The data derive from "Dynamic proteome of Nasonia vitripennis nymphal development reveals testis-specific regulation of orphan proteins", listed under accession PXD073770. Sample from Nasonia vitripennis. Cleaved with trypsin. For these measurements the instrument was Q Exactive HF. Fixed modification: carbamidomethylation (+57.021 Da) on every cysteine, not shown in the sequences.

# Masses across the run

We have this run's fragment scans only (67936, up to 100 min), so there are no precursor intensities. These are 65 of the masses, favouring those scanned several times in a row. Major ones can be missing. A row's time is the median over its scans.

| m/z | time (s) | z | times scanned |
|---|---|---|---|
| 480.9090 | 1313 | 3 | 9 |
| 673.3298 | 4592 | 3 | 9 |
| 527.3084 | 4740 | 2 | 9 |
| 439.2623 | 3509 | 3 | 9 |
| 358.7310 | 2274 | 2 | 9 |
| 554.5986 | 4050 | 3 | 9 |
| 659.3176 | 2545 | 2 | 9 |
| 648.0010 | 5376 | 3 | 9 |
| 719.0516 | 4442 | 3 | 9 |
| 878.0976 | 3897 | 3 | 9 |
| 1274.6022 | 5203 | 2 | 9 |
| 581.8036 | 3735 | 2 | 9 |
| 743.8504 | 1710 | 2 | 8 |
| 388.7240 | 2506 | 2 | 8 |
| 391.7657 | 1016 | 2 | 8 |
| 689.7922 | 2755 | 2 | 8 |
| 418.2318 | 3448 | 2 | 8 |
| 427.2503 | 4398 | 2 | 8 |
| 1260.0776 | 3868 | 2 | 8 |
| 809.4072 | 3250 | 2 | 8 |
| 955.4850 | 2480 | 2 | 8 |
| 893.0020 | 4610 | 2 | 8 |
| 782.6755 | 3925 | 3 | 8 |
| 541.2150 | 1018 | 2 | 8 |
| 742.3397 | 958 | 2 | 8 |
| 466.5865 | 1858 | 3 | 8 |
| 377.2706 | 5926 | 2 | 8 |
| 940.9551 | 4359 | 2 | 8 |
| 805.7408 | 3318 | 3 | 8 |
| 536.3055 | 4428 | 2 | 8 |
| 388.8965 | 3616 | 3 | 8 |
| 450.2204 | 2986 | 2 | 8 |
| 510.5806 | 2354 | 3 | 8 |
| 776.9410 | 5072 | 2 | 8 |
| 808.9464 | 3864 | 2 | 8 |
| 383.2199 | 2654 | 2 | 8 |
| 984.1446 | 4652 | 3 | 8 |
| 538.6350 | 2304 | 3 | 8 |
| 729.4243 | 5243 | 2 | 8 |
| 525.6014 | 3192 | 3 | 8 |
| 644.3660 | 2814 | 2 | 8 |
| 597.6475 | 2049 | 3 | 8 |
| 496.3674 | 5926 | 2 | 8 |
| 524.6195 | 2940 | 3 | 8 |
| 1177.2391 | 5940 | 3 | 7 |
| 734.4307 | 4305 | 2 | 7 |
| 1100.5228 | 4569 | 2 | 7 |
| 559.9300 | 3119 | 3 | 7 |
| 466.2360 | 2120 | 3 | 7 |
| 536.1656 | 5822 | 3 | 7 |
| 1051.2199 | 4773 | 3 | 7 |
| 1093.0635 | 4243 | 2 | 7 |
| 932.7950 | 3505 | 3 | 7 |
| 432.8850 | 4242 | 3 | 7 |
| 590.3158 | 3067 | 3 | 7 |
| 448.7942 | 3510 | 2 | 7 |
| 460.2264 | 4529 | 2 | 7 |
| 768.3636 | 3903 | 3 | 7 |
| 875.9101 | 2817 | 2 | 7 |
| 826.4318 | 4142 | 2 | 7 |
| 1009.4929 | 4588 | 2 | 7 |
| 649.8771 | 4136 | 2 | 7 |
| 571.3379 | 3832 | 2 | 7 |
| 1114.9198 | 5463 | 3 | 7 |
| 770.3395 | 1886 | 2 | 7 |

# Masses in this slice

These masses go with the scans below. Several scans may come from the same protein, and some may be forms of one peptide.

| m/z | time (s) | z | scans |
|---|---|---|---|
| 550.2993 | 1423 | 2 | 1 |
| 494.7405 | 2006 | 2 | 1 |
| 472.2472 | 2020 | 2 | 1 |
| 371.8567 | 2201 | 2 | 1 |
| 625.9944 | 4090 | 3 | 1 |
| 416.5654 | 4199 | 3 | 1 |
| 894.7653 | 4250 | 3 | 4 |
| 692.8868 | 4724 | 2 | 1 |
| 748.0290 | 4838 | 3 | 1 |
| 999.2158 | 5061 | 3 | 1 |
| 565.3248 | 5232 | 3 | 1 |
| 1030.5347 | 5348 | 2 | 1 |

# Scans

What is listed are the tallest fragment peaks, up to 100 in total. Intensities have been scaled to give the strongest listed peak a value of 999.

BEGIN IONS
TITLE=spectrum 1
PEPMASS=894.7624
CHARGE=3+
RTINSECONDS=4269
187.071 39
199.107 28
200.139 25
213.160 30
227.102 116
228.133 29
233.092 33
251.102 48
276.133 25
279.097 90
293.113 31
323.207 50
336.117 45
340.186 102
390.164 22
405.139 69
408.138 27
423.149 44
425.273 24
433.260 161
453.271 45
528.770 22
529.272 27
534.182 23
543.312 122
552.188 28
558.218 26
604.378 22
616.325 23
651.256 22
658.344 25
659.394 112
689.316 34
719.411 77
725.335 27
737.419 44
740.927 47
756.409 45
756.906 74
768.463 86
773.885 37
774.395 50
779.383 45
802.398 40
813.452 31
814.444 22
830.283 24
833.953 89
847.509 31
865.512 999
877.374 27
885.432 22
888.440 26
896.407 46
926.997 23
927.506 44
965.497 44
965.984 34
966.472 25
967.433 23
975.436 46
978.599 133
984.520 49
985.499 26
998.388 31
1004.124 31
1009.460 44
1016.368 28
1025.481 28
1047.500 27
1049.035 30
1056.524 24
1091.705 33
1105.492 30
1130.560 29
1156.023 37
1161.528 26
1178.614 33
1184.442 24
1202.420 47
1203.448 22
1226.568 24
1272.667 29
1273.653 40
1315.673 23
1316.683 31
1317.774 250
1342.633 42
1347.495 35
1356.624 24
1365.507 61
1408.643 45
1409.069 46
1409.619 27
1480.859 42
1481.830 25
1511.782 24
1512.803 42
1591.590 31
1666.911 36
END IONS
Assignments: {"543.31": "y5", "768.46": "y7", "865.51": "y8", "433.26": "y8²⁺", "978.60": "y9", "1317.77": "y12", "659.39": "y12²⁺", "1480.86": "y13", "740.93": "y13²⁺", "1666.91": "y15", "833.95": "y15²⁺", "927.00": "y17²⁺", "984.52": "y18²⁺", "1049.04": "y19²⁺", "1130.56": "y20²⁺", "279.10": "b2", "336.12": "b3", "423.15": "b4", "830.28": "b7", "1016.37": "b9", "1365.51": "b12", "1591.59": "b14", "847.51": "y8-H2O", "405.14": "b4-H2O", "998.39": "b9-H2O", "1184.44": "b11-H2O", "1347.50": "b12-H2O", "251.10": "a2", "187.07": "int GE", "199.11": "int PE-CO", "227.10": "int PE", "293.11": "int YE", "323.21": "int PPK", "340.19": "int PEI", "390.16": "int EYP", "408.14": "int YED", "453.27": "int PEII", "604.38": "int PPKPLA", "927.51": "y17²⁺ 13C"}
Peptide matches:
#1 YDGSYEDSVGEYPEIIPPKPLADK | 99%

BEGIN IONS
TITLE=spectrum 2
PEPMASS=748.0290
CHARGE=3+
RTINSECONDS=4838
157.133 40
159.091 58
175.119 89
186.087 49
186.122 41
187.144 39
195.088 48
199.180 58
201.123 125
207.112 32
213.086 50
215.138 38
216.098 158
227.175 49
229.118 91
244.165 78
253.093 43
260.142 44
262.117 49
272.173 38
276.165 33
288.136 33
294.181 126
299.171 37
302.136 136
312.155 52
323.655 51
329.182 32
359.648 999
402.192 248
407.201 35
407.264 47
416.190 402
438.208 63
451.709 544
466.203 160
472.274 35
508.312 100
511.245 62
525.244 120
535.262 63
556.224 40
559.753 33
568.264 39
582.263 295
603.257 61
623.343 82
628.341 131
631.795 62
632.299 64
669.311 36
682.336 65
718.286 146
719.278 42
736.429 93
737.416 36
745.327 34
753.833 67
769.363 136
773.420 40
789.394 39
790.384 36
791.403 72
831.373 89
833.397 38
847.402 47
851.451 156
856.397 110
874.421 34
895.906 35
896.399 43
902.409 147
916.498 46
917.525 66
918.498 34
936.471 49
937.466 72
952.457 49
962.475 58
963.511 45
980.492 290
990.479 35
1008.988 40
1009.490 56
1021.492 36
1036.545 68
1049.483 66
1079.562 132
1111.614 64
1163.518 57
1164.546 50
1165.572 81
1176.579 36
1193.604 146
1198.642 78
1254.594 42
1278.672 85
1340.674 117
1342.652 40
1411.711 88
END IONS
Assignments: {"294.18": "y2", "407.26": "y3", "508.31": "y4", "623.34": "y5", "736.43": "y6", "851.45": "y7", "980.49": "y8", "1079.56": "y9", "1193.60": "y10", "1340.67": "y11", "1411.71": "y12", "195.09": "b2", "466.20": "b5", "603.26": "b6", "302.14": "b6²⁺", "718.29": "b7", "359.65": "b7²⁺", "831.37": "b8", "416.19": "b8²⁺", "902.41": "b9", "451.71": "b9²⁺", "1049.48": "b10", "525.24": "b10²⁺", "1163.52": "b11", "582.26": "b11²⁺", "631.80": "b12²⁺", "753.83": "b14²⁺", "962.48": "y8-H2O", "1176.58": "y10-NH3", "745.33": "b14-NH3²⁺", "438.21": "a5", "874.42": "a9", "187.14": "int TI-CO", "201.12": "int DI-CO", "215.14": "int TI", "229.12": "int DI", "253.09": "int HD", "262.12": "int FN", "632.30": "b12²⁺ 13C"}
Peptide matches:
#1 HGDGVHDIAFNVEDIDTIFK | 99%

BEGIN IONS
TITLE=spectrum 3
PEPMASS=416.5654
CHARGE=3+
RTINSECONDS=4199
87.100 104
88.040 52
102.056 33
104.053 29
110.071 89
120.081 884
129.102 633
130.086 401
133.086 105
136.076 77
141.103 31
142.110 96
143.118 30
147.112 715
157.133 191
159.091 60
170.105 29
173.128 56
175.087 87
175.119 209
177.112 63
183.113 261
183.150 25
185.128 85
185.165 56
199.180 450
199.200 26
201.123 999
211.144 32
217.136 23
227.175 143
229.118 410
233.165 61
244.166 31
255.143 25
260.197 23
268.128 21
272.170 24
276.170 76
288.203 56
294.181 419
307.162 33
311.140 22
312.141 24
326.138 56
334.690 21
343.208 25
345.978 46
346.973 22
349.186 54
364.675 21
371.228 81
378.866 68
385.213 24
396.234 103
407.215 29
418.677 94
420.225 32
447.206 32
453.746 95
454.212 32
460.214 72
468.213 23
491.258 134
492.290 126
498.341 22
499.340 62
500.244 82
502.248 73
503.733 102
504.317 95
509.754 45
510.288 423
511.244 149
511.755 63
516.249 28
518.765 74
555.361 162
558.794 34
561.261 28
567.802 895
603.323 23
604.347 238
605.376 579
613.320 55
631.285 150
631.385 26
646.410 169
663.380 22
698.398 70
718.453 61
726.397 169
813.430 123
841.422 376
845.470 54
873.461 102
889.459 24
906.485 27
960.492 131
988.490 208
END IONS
Assignments: {"147.11": "y1", "294.18": "y2", "504.32": "y4", "396.23": "y6²⁺", "906.49": "y7", "453.75": "y7²⁺", "510.29": "y8²⁺", "567.80": "y9²⁺", "229.12": "b2", "841.42": "b7", "129.10": "y1-H2O", "130.09": "y1-NH3", "276.17": "y2-H2O", "889.46": "y7-NH3", "558.79": "y9-H2O²⁺", "201.12": "a2", "813.43": "a7", "183.15": "int PL-CO", "211.14": "int PL", "500.24": "int DLDR", "88.04": "Imm-D", "104.05": "Imm-M", "120.08": "Imm-F"}
Peptide matches:
#1 LDLDRMPLFK | 99%

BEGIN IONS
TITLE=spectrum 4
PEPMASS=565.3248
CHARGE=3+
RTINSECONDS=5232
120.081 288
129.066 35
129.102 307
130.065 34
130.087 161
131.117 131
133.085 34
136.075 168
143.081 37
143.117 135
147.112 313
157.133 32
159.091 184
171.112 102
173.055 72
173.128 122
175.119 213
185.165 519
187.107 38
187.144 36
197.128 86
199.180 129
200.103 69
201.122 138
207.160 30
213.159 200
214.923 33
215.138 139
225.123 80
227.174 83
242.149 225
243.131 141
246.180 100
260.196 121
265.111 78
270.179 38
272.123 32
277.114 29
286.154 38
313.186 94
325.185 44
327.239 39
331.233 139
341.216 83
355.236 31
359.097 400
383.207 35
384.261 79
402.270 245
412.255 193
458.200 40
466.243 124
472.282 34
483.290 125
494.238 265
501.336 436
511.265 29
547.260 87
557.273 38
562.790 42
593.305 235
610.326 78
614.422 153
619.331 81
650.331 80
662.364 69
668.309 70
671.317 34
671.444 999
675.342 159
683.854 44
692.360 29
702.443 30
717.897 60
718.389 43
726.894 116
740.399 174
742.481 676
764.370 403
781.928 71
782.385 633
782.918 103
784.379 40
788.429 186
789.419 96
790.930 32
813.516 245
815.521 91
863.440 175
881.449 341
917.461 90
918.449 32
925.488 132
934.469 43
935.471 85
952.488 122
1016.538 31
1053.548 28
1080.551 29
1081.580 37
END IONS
Assignments: {"147.11": "y1", "260.20": "y2", "331.23": "y3", "402.27": "y4", "501.34": "y5", "614.42": "y6", "671.44": "y7", "742.48": "y8", "813.52": "y9", "325.19": "b3", "511.27": "b4", "782.39": "b7", "881.45": "b8", "952.49": "b9", "1080.55": "b11", "129.10": "y1-H2O", "130.09": "y1-NH3", "384.26": "y4-H2O", "494.24": "b4-NH3", "593.31": "b5-NH3", "650.33": "b6-NH3", "764.37": "b7-H2O", "863.44": "b8-H2O", "934.47": "b9-H2O", "129.07": "int AG", "143.08": "int AA", "143.12": "int VA-CO", "171.11": "int VA", "173.06": "int GD", "185.17": "int IV-CO", "197.13": "int PV", "200.10": "int AAG", "213.16": "int IV", "242.15": "int VAA", "270.18": "int GIV", "272.12": "int VGD", "286.15": "int VW", "313.19": "int AAGI", "341.22": "int AGIV", "355.24": "int IVAA", "383.21": "int PVW", "458.20": "int WVGD", "159.09": "Imm-W"}
Peptide matches:
#1 QPVWVGDVAAGIVAAIK | 99%

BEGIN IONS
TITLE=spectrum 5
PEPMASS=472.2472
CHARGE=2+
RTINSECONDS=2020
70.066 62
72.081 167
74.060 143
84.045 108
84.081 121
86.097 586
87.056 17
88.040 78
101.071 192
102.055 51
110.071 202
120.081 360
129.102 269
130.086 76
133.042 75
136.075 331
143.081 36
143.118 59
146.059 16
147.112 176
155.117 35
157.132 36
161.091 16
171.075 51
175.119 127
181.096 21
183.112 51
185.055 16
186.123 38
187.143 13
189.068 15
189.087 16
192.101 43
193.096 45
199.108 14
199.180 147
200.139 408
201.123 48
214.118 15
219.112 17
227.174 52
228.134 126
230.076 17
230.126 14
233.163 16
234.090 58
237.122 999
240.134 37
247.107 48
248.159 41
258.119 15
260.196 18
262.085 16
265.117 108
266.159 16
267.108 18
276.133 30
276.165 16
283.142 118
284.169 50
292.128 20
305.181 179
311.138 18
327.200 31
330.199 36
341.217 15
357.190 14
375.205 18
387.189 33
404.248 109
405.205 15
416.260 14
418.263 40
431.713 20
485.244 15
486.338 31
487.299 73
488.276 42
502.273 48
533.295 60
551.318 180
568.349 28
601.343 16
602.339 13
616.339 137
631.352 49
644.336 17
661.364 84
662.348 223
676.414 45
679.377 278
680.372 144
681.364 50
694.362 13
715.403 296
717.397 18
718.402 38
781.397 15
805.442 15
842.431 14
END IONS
Assignments: {"147.11": "y1", "248.16": "y2", "305.18": "y3", "404.25": "y4", "551.32": "y5", "276.17": "y5²⁺", "679.38": "y6", "842.43": "y7", "265.12": "b2", "129.10": "y1-H2O", "130.09": "y1-NH3", "661.36": "y6-H2O", "662.35": "y6-NH3", "247.11": "b2-H2O", "74.06": "a1", "237.12": "a2", "276.13": "int QF", "292.13": "int YQ", "72.08": "Imm-V", "84.05": "Imm-Q-NH3", "84.08": "Imm-K-NH3", "101.07": "Imm-Q", "120.08": "Imm-F", "136.08": "Imm-Y"}
Peptide matches:
#1 TYQFVGTK | 99%

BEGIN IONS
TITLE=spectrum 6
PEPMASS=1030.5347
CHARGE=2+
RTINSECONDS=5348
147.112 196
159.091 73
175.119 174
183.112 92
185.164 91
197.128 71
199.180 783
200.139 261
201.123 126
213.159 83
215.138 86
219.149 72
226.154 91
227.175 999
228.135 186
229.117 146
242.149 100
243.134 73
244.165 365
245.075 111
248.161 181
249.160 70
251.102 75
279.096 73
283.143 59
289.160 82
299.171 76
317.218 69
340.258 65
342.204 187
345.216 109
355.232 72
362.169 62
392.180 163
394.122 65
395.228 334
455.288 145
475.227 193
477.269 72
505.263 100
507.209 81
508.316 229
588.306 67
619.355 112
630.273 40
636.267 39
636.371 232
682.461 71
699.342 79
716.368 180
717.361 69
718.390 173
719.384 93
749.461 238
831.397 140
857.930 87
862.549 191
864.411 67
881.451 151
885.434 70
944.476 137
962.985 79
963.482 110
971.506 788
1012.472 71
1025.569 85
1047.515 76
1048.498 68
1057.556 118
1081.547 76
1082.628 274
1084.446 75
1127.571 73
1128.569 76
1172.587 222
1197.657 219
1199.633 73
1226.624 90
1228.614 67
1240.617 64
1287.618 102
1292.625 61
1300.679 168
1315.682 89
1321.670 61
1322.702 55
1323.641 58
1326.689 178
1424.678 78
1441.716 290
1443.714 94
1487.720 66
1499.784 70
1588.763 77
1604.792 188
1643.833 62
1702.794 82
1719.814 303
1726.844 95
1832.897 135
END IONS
Assignments: {"147.11": "y1", "248.16": "y2", "395.23": "y3", "508.32": "y4", "636.37": "y5", "749.46": "y6", "862.55": "y7", "1082.63": "y9", "1197.66": "y10", "1326.69": "y11", "1441.72": "y12", "1604.79": "y13", "1719.81": "y14", "1832.90": "y15", "227.18": "b2", "340.26": "b3", "455.29": "b4", "619.36": "y5-NH3", "1424.68": "y12-NH3", "1702.79": "y14-NH3", "1292.63": "b11-H2O", "199.18": "a2", "342.20": "int LID", "355.23": "int LLQ", "392.18": "int IDY", "505.26": "int LIDY", "507.21": "int IDYD"}
Peptide matches:
#1 ILIDYDEDGYLLQIFTK picked at isotope +1 | 99%

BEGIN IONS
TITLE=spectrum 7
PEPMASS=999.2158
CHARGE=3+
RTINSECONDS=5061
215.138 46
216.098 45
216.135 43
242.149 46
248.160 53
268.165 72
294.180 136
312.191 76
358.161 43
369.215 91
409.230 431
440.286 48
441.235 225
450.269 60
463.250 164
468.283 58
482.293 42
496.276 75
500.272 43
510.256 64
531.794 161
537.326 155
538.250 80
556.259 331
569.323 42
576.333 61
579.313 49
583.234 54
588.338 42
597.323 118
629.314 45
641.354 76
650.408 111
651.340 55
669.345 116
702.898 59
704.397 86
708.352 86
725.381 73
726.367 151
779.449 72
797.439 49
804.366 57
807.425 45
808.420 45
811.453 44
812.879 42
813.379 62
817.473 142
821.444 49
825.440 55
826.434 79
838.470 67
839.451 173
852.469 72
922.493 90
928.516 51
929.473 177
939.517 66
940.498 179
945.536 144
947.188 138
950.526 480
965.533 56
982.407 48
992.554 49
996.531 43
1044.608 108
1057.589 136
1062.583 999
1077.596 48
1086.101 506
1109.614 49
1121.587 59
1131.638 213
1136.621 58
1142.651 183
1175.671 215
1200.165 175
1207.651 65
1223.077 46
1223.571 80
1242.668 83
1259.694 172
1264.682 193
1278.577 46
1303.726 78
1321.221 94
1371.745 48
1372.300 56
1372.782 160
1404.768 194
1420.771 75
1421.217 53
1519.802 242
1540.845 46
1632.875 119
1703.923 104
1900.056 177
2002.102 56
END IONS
Assignments: {"409.23": "y3", "537.33": "y4", "650.41": "y5", "779.45": "y6", "965.53": "y7", "1062.58": "y8", "531.79": "y8²⁺", "1175.67": "y9", "588.34": "y9²⁺", "1303.73": "y10", "1404.77": "y11", "702.90": "y11²⁺", "1519.80": "y12", "1632.88": "y13", "1703.92": "y14", "852.47": "y14²⁺", "1900.06": "y16", "950.53": "y16²⁺", "1057.59": "y18²⁺", "1086.10": "y19²⁺", "1142.65": "y20²⁺", "1200.17": "y21²⁺", "1264.68": "y22²⁺", "1321.22": "y23²⁺", "1371.75": "y24²⁺", "947.19": "y25³⁺", "468.28": "b5", "597.32": "b6", "825.44": "b8", "1077.60": "y19-NH3²⁺", "450.27": "b5-H2O", "579.31": "b6-H2O", "807.43": "b8-H2O", "440.29": "a5", "797.44": "a8", "215.14": "int TL", "242.15": "int QL", "268.17": "int PVA", "294.18": "int PTL-H2O", "312.19": "int PTL", "358.16": "int LED", "369.22": "int GITP", "441.24": "int PTLE", "496.28": "int PVAID", "556.26": "int PTLED", "669.35": "int PTLEDL"}
Peptide matches:
#1 GVPTLEDLGITPVAIDTQLPWEIKPHR | 99%

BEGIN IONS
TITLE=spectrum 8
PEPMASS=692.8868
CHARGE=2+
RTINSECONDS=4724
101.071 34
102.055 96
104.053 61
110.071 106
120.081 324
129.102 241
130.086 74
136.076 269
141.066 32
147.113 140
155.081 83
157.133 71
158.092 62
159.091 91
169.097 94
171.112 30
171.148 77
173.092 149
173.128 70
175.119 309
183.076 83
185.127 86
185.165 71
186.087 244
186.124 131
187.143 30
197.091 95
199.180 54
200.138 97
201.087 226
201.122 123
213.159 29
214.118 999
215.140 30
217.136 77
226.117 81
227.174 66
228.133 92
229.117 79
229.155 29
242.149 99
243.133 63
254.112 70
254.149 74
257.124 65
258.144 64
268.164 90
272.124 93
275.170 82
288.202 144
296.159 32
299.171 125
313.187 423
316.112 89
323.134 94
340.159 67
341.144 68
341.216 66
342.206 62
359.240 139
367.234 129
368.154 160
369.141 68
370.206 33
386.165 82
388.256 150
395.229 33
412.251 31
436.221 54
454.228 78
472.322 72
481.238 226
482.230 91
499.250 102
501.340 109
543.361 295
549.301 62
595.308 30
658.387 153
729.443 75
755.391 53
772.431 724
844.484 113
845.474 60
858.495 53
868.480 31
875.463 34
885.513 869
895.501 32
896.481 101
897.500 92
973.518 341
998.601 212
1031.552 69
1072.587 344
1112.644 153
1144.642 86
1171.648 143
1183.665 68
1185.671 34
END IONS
Assignments: {"147.11": "y1", "275.17": "y2", "388.26": "y3", "501.34": "y4", "729.44": "y6", "844.48": "y7", "973.52": "y8", "1072.59": "y9", "1171.65": "y10", "214.12": "b2", "313.19": "b3", "412.25": "b4", "129.10": "y1-H2O", "130.09": "y1-NH3", "258.14": "y2-NH3", "197.09": "b2-NH3", "296.16": "b3-NH3", "395.23": "b4-NH3", "186.12": "a2", "101.07": "Imm-Q", "102.06": "Imm-E"}
Peptide matches:
#1 VNVVEDLDILQK | 99%
Probable second peptide in the scan: EAANLLNDALAIR (2+), giving y1 175.12, b2 201.09, b3 272.12, y2 288.20, y3 359.24, b4 386.17, y4 472.32, b5 499.25, y5 543.36, y6 658.39, y7 772.43, y8 885.51, y9 998.60, y10 1112.64

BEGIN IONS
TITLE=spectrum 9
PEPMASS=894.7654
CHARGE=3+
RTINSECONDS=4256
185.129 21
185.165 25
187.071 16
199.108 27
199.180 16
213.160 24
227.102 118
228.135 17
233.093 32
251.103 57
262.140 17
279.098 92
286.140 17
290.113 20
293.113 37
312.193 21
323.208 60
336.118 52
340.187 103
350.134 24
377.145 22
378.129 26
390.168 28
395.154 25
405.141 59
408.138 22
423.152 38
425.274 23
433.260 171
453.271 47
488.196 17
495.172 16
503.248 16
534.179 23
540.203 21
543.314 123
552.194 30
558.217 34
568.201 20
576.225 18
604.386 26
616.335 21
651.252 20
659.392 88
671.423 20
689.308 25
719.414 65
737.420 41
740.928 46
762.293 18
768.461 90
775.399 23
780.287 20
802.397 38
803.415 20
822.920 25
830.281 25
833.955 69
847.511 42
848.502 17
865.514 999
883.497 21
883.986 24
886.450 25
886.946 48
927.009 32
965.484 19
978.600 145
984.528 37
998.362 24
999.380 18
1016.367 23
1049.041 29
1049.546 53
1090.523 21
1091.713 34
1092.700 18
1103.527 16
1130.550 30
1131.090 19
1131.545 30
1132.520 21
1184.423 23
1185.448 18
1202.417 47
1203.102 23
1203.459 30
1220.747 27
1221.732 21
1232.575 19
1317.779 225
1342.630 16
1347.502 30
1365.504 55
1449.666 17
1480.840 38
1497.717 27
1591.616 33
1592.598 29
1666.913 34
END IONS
Same precursor as scan 1 and at about the same time. The peaks in common include scan 1's y12²⁺, y13, y13²⁺, y15, y15²⁺, y17²⁺, y18²⁺ and y19²⁺.
Assignments: {"262.14": "y2", "543.31": "y5", "768.46": "y7", "865.51": "y8", "433.26": "y8²⁺", "978.60": "y9", "1317.78": "y12", "659.39": "y12²⁺", "1480.84": "y13", "740.93": "y13²⁺", "1666.91": "y15", "833.96": "y15²⁺", "883.50": "y16²⁺", "927.01": "y17²⁺", "984.53": "y18²⁺", "1049.04": "y19²⁺", "279.10": "b2", "336.12": "b3", "423.15": "b4", "830.28": "b7", "1365.50": "b12", "1591.62": "b14", "847.51": "y8-H2O", "405.14": "b4-H2O", "568.20": "b5-H2O", "998.36": "b9-H2O", "1184.42": "b11-H2O", "1347.50": "b12-H2O", "251.10": "a2", "395.15": "a4", "185.13": "int LA", "187.07": "int GE", "199.11": "int PE-CO", "227.10": "int PE", "286.14": "int VGE", "293.11": "int YE", "323.21": "int PPK", "340.19": "int PEI", "350.13": "int GEY", "390.17": "int EYP", "408.14": "int YED", "453.27": "int PEII", "495.17": "int SYED", "503.25": "int YPEI", "604.39": "int PPKPLA", "1049.55": "y19²⁺ 13C"}
Peptide matches:
#1 YDGSYEDSVGEYPEIIPPKPLADK | 99%

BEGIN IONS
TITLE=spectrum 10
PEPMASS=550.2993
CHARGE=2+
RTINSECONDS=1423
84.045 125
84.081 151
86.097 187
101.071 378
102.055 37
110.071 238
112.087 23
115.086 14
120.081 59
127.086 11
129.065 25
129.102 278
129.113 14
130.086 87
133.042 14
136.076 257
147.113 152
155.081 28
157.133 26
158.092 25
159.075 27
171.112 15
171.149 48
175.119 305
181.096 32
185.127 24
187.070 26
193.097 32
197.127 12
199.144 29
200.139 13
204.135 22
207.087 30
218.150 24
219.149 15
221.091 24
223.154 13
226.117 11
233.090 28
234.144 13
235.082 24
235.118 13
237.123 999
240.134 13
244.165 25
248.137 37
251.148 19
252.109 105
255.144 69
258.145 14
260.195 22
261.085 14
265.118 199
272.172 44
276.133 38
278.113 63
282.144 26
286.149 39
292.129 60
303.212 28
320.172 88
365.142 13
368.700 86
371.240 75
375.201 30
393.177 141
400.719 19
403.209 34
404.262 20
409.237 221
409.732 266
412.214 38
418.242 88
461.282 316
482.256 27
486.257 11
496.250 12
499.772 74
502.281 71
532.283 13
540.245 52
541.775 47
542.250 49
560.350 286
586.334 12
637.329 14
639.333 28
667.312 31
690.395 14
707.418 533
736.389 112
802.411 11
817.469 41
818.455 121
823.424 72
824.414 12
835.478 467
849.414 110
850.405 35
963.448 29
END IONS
Compared with scan 5, this peptide measures about 156.10 Da heavier. The peaks in common include that scan's b2. Moved by the same mass: that scan's y1 to 303.21 (y2 here), y2 to 404.26 (y3 here), y3 to 461.28 (y4 here), y4 to 560.35 (y5 here), y5 to 707.42 (y6 here).
Assignments: {"175.12": "y1", "303.21": "y2", "404.26": "y3", "461.28": "y4", "560.35": "y5", "707.42": "y6", "835.48": "y7", "418.24": "y7²⁺", "499.77": "y8²⁺", "265.12": "b2", "393.18": "b3", "540.25": "b4", "158.09": "y1-NH3", "690.40": "y6-NH3", "817.47": "y7-H2O", "818.46": "y7-NH3", "409.24": "y7-H2O²⁺", "409.73": "y7-NH3²⁺", "237.12": "a2", "159.08": "int GT", "240.13": "int VGT-H2O", "248.14": "int QF-CO", "258.15": "int VGT", "276.13": "int QF", "292.13": "int YQ", "375.20": "int QFV", "84.05": "Imm-Q-NH3", "84.08": "Imm-K-NH3", "101.07": "Imm-Q", "112.09": "Imm-R-NH3", "120.08": "Imm-F", "129.11": "Imm-R", "136.08": "Imm-Y"}
Peptide matches:
#1 TYQFVGTKR | 99%

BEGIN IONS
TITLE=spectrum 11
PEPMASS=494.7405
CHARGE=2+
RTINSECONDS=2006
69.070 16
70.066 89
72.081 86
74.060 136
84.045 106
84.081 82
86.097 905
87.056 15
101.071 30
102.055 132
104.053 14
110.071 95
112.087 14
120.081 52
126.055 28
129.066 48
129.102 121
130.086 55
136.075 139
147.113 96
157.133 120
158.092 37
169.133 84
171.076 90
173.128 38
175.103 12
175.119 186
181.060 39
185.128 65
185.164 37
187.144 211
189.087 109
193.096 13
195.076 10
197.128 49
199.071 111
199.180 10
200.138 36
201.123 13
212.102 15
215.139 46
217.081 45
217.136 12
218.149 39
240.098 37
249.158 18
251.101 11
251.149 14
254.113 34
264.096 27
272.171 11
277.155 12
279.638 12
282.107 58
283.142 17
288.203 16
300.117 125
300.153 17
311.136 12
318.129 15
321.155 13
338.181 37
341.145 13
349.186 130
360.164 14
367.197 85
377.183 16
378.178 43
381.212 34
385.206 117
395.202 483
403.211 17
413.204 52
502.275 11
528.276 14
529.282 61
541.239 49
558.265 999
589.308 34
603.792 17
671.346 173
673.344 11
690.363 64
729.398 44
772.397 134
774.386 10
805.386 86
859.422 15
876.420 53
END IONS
Assignments: {"175.12": "y1", "338.18": "y2", "395.20": "y3", "558.27": "y4", "279.64": "y4²⁺", "671.35": "y5", "772.40": "y6", "859.42": "y7", "217.08": "b2", "318.13": "b3", "158.09": "y1-NH3", "321.16": "y2-NH3", "378.18": "y3-NH3", "541.24": "y4-NH3", "199.07": "b2-H2O", "300.12": "b3-H2O", "413.20": "b4-H2O", "102.06": "a1", "189.09": "a2", "187.14": "int TI-CO", "197.13": "int TI-H2O", "215.14": "int TI", "249.16": "int IY-CO", "277.16": "int IY", "74.06": "Imm-T", "84.05": "Imm-E-H2O", "86.10": "Imm-L/I", "112.09": "Imm-R-NH3", "136.08": "Imm-Y"}
Peptide matches:
#1 ESTIYGYR | 99%

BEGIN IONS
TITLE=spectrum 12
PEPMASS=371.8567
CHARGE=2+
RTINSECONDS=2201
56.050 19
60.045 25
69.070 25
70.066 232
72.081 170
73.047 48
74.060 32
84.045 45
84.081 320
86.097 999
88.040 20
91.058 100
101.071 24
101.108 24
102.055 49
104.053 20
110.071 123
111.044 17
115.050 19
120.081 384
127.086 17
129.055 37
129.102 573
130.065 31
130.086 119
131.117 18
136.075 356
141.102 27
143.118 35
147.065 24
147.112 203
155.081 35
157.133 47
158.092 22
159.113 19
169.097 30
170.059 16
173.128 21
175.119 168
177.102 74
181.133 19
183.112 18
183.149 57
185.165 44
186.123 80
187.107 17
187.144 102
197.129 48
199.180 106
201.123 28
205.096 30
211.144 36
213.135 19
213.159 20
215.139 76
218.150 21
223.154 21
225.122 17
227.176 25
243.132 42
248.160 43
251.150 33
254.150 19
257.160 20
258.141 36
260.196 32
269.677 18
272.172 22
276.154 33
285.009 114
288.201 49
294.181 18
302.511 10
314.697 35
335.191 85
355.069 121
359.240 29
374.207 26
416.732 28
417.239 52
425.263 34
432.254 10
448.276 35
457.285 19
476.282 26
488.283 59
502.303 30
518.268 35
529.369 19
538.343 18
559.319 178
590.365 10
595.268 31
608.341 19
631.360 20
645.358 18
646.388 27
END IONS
Assignments: none made
Peptide matches: no confident match

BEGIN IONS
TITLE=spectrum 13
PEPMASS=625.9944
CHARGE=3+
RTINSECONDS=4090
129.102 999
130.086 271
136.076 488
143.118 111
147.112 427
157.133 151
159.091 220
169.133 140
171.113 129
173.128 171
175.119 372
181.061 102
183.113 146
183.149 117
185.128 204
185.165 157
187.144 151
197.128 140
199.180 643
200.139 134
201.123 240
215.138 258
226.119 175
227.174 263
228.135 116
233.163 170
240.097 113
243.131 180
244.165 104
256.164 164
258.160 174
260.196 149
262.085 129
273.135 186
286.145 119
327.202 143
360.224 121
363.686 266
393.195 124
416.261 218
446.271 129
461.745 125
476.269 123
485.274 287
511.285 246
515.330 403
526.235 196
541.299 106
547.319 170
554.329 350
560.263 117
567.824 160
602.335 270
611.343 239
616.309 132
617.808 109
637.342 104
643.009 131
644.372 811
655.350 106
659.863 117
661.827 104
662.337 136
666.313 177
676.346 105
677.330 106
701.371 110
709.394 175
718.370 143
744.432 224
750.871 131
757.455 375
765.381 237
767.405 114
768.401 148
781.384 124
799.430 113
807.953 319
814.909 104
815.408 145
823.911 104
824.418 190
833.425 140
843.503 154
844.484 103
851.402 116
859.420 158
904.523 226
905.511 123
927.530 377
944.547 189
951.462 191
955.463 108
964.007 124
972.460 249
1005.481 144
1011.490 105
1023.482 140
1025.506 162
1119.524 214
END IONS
Assignments: {"175.12": "y1", "416.26": "y3", "515.33": "y4", "644.37": "y5", "757.46": "y6", "904.52": "y7", "807.95": "y13²⁺", "262.09": "b2", "972.46": "b8", "1119.52": "b9", "560.26": "b9²⁺"}
Peptide matches:
#1 NM(+15.99)QDRPTLFIEVIQR | 99%

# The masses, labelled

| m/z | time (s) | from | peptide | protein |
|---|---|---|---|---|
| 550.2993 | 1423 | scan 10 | TYQFVGTKR | NADH dehydrogenase [ubiquinone] 1 alpha subcomplex subunit 9, mitochondrial (A0A7M6W8F5) |
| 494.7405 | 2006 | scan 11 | ESTIYGYR | NADH dehydrogenase [ubiquinone] 1 alpha subcomplex subunit 9, mitochondrial (A0A7M6W8F5) |
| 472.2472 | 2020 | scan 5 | TYQFVGTK | NADH dehydrogenase [ubiquinone] 1 alpha subcomplex subunit 9, mitochondrial (A0A7M6W8F5) |
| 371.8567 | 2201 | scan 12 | unknown | - |
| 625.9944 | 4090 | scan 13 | NM(+15.99)QDRPTLFIEVIQR | 4-hydroxyphenylpyruvate dioxygenase (A0A7M7LR21) |
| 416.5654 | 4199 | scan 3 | LDLDRMPLFK | NADH dehydrogenase [ubiquinone] 1 alpha subcomplex subunit 9, mitochondrial (A0A7M6W8F5) |
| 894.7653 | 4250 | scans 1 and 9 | YDGSYEDSVGEYPEIIPPKPLADK | NADH dehydrogenase [ubiquinone] 1 alpha subcomplex subunit 9, mitochondrial (A0A7M6W8F5) |
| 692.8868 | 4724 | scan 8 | VNVVEDLDILQK | 4-hydroxyphenylpyruvate dioxygenase (A0A7M7LR21) |
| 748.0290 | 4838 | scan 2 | HGDGVHDIAFNVEDIDTIFK | 4-hydroxyphenylpyruvate dioxygenase (A0A7M7LR21) |
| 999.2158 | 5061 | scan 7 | GVPTLEDLGITPVAIDTQLPWEIKPHR | NADH dehydrogenase [ubiquinone] 1 alpha subcomplex subunit 9, mitochondrial (A0A7M6W8F5) |
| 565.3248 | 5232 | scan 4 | QPVWVGDVAAGIVAAIK | NADH dehydrogenase [ubiquinone] 1 alpha subcomplex subunit 9, mitochondrial (A0A7M6W8F5) |
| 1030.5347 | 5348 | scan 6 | ILIDYDEDGYLLQIFTK picked at isotope +1 | 4-hydroxyphenylpyruvate dioxygenase (A0A7M7LR21) |

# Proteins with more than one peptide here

- Scans 1, 3, 4, 5, 7, 9, 10 and 11: 7 peptides of NADH dehydrogenase [ubiquinone] 1 alpha subcomplex subunit 9, mitochondrial (100117594, A0A7M6W8F5). These scans cover residues 251-267, 275-283, 300-307, 309-318 and 353-403 of its 407 residues.
- Scans 2, 6, 8 and 13: 4 peptides of 4-hydroxyphenylpyruvate dioxygenase (A0A7M7LR21). These scans cover residues 89-108, 307-318 and 321-352 of its 380 residues.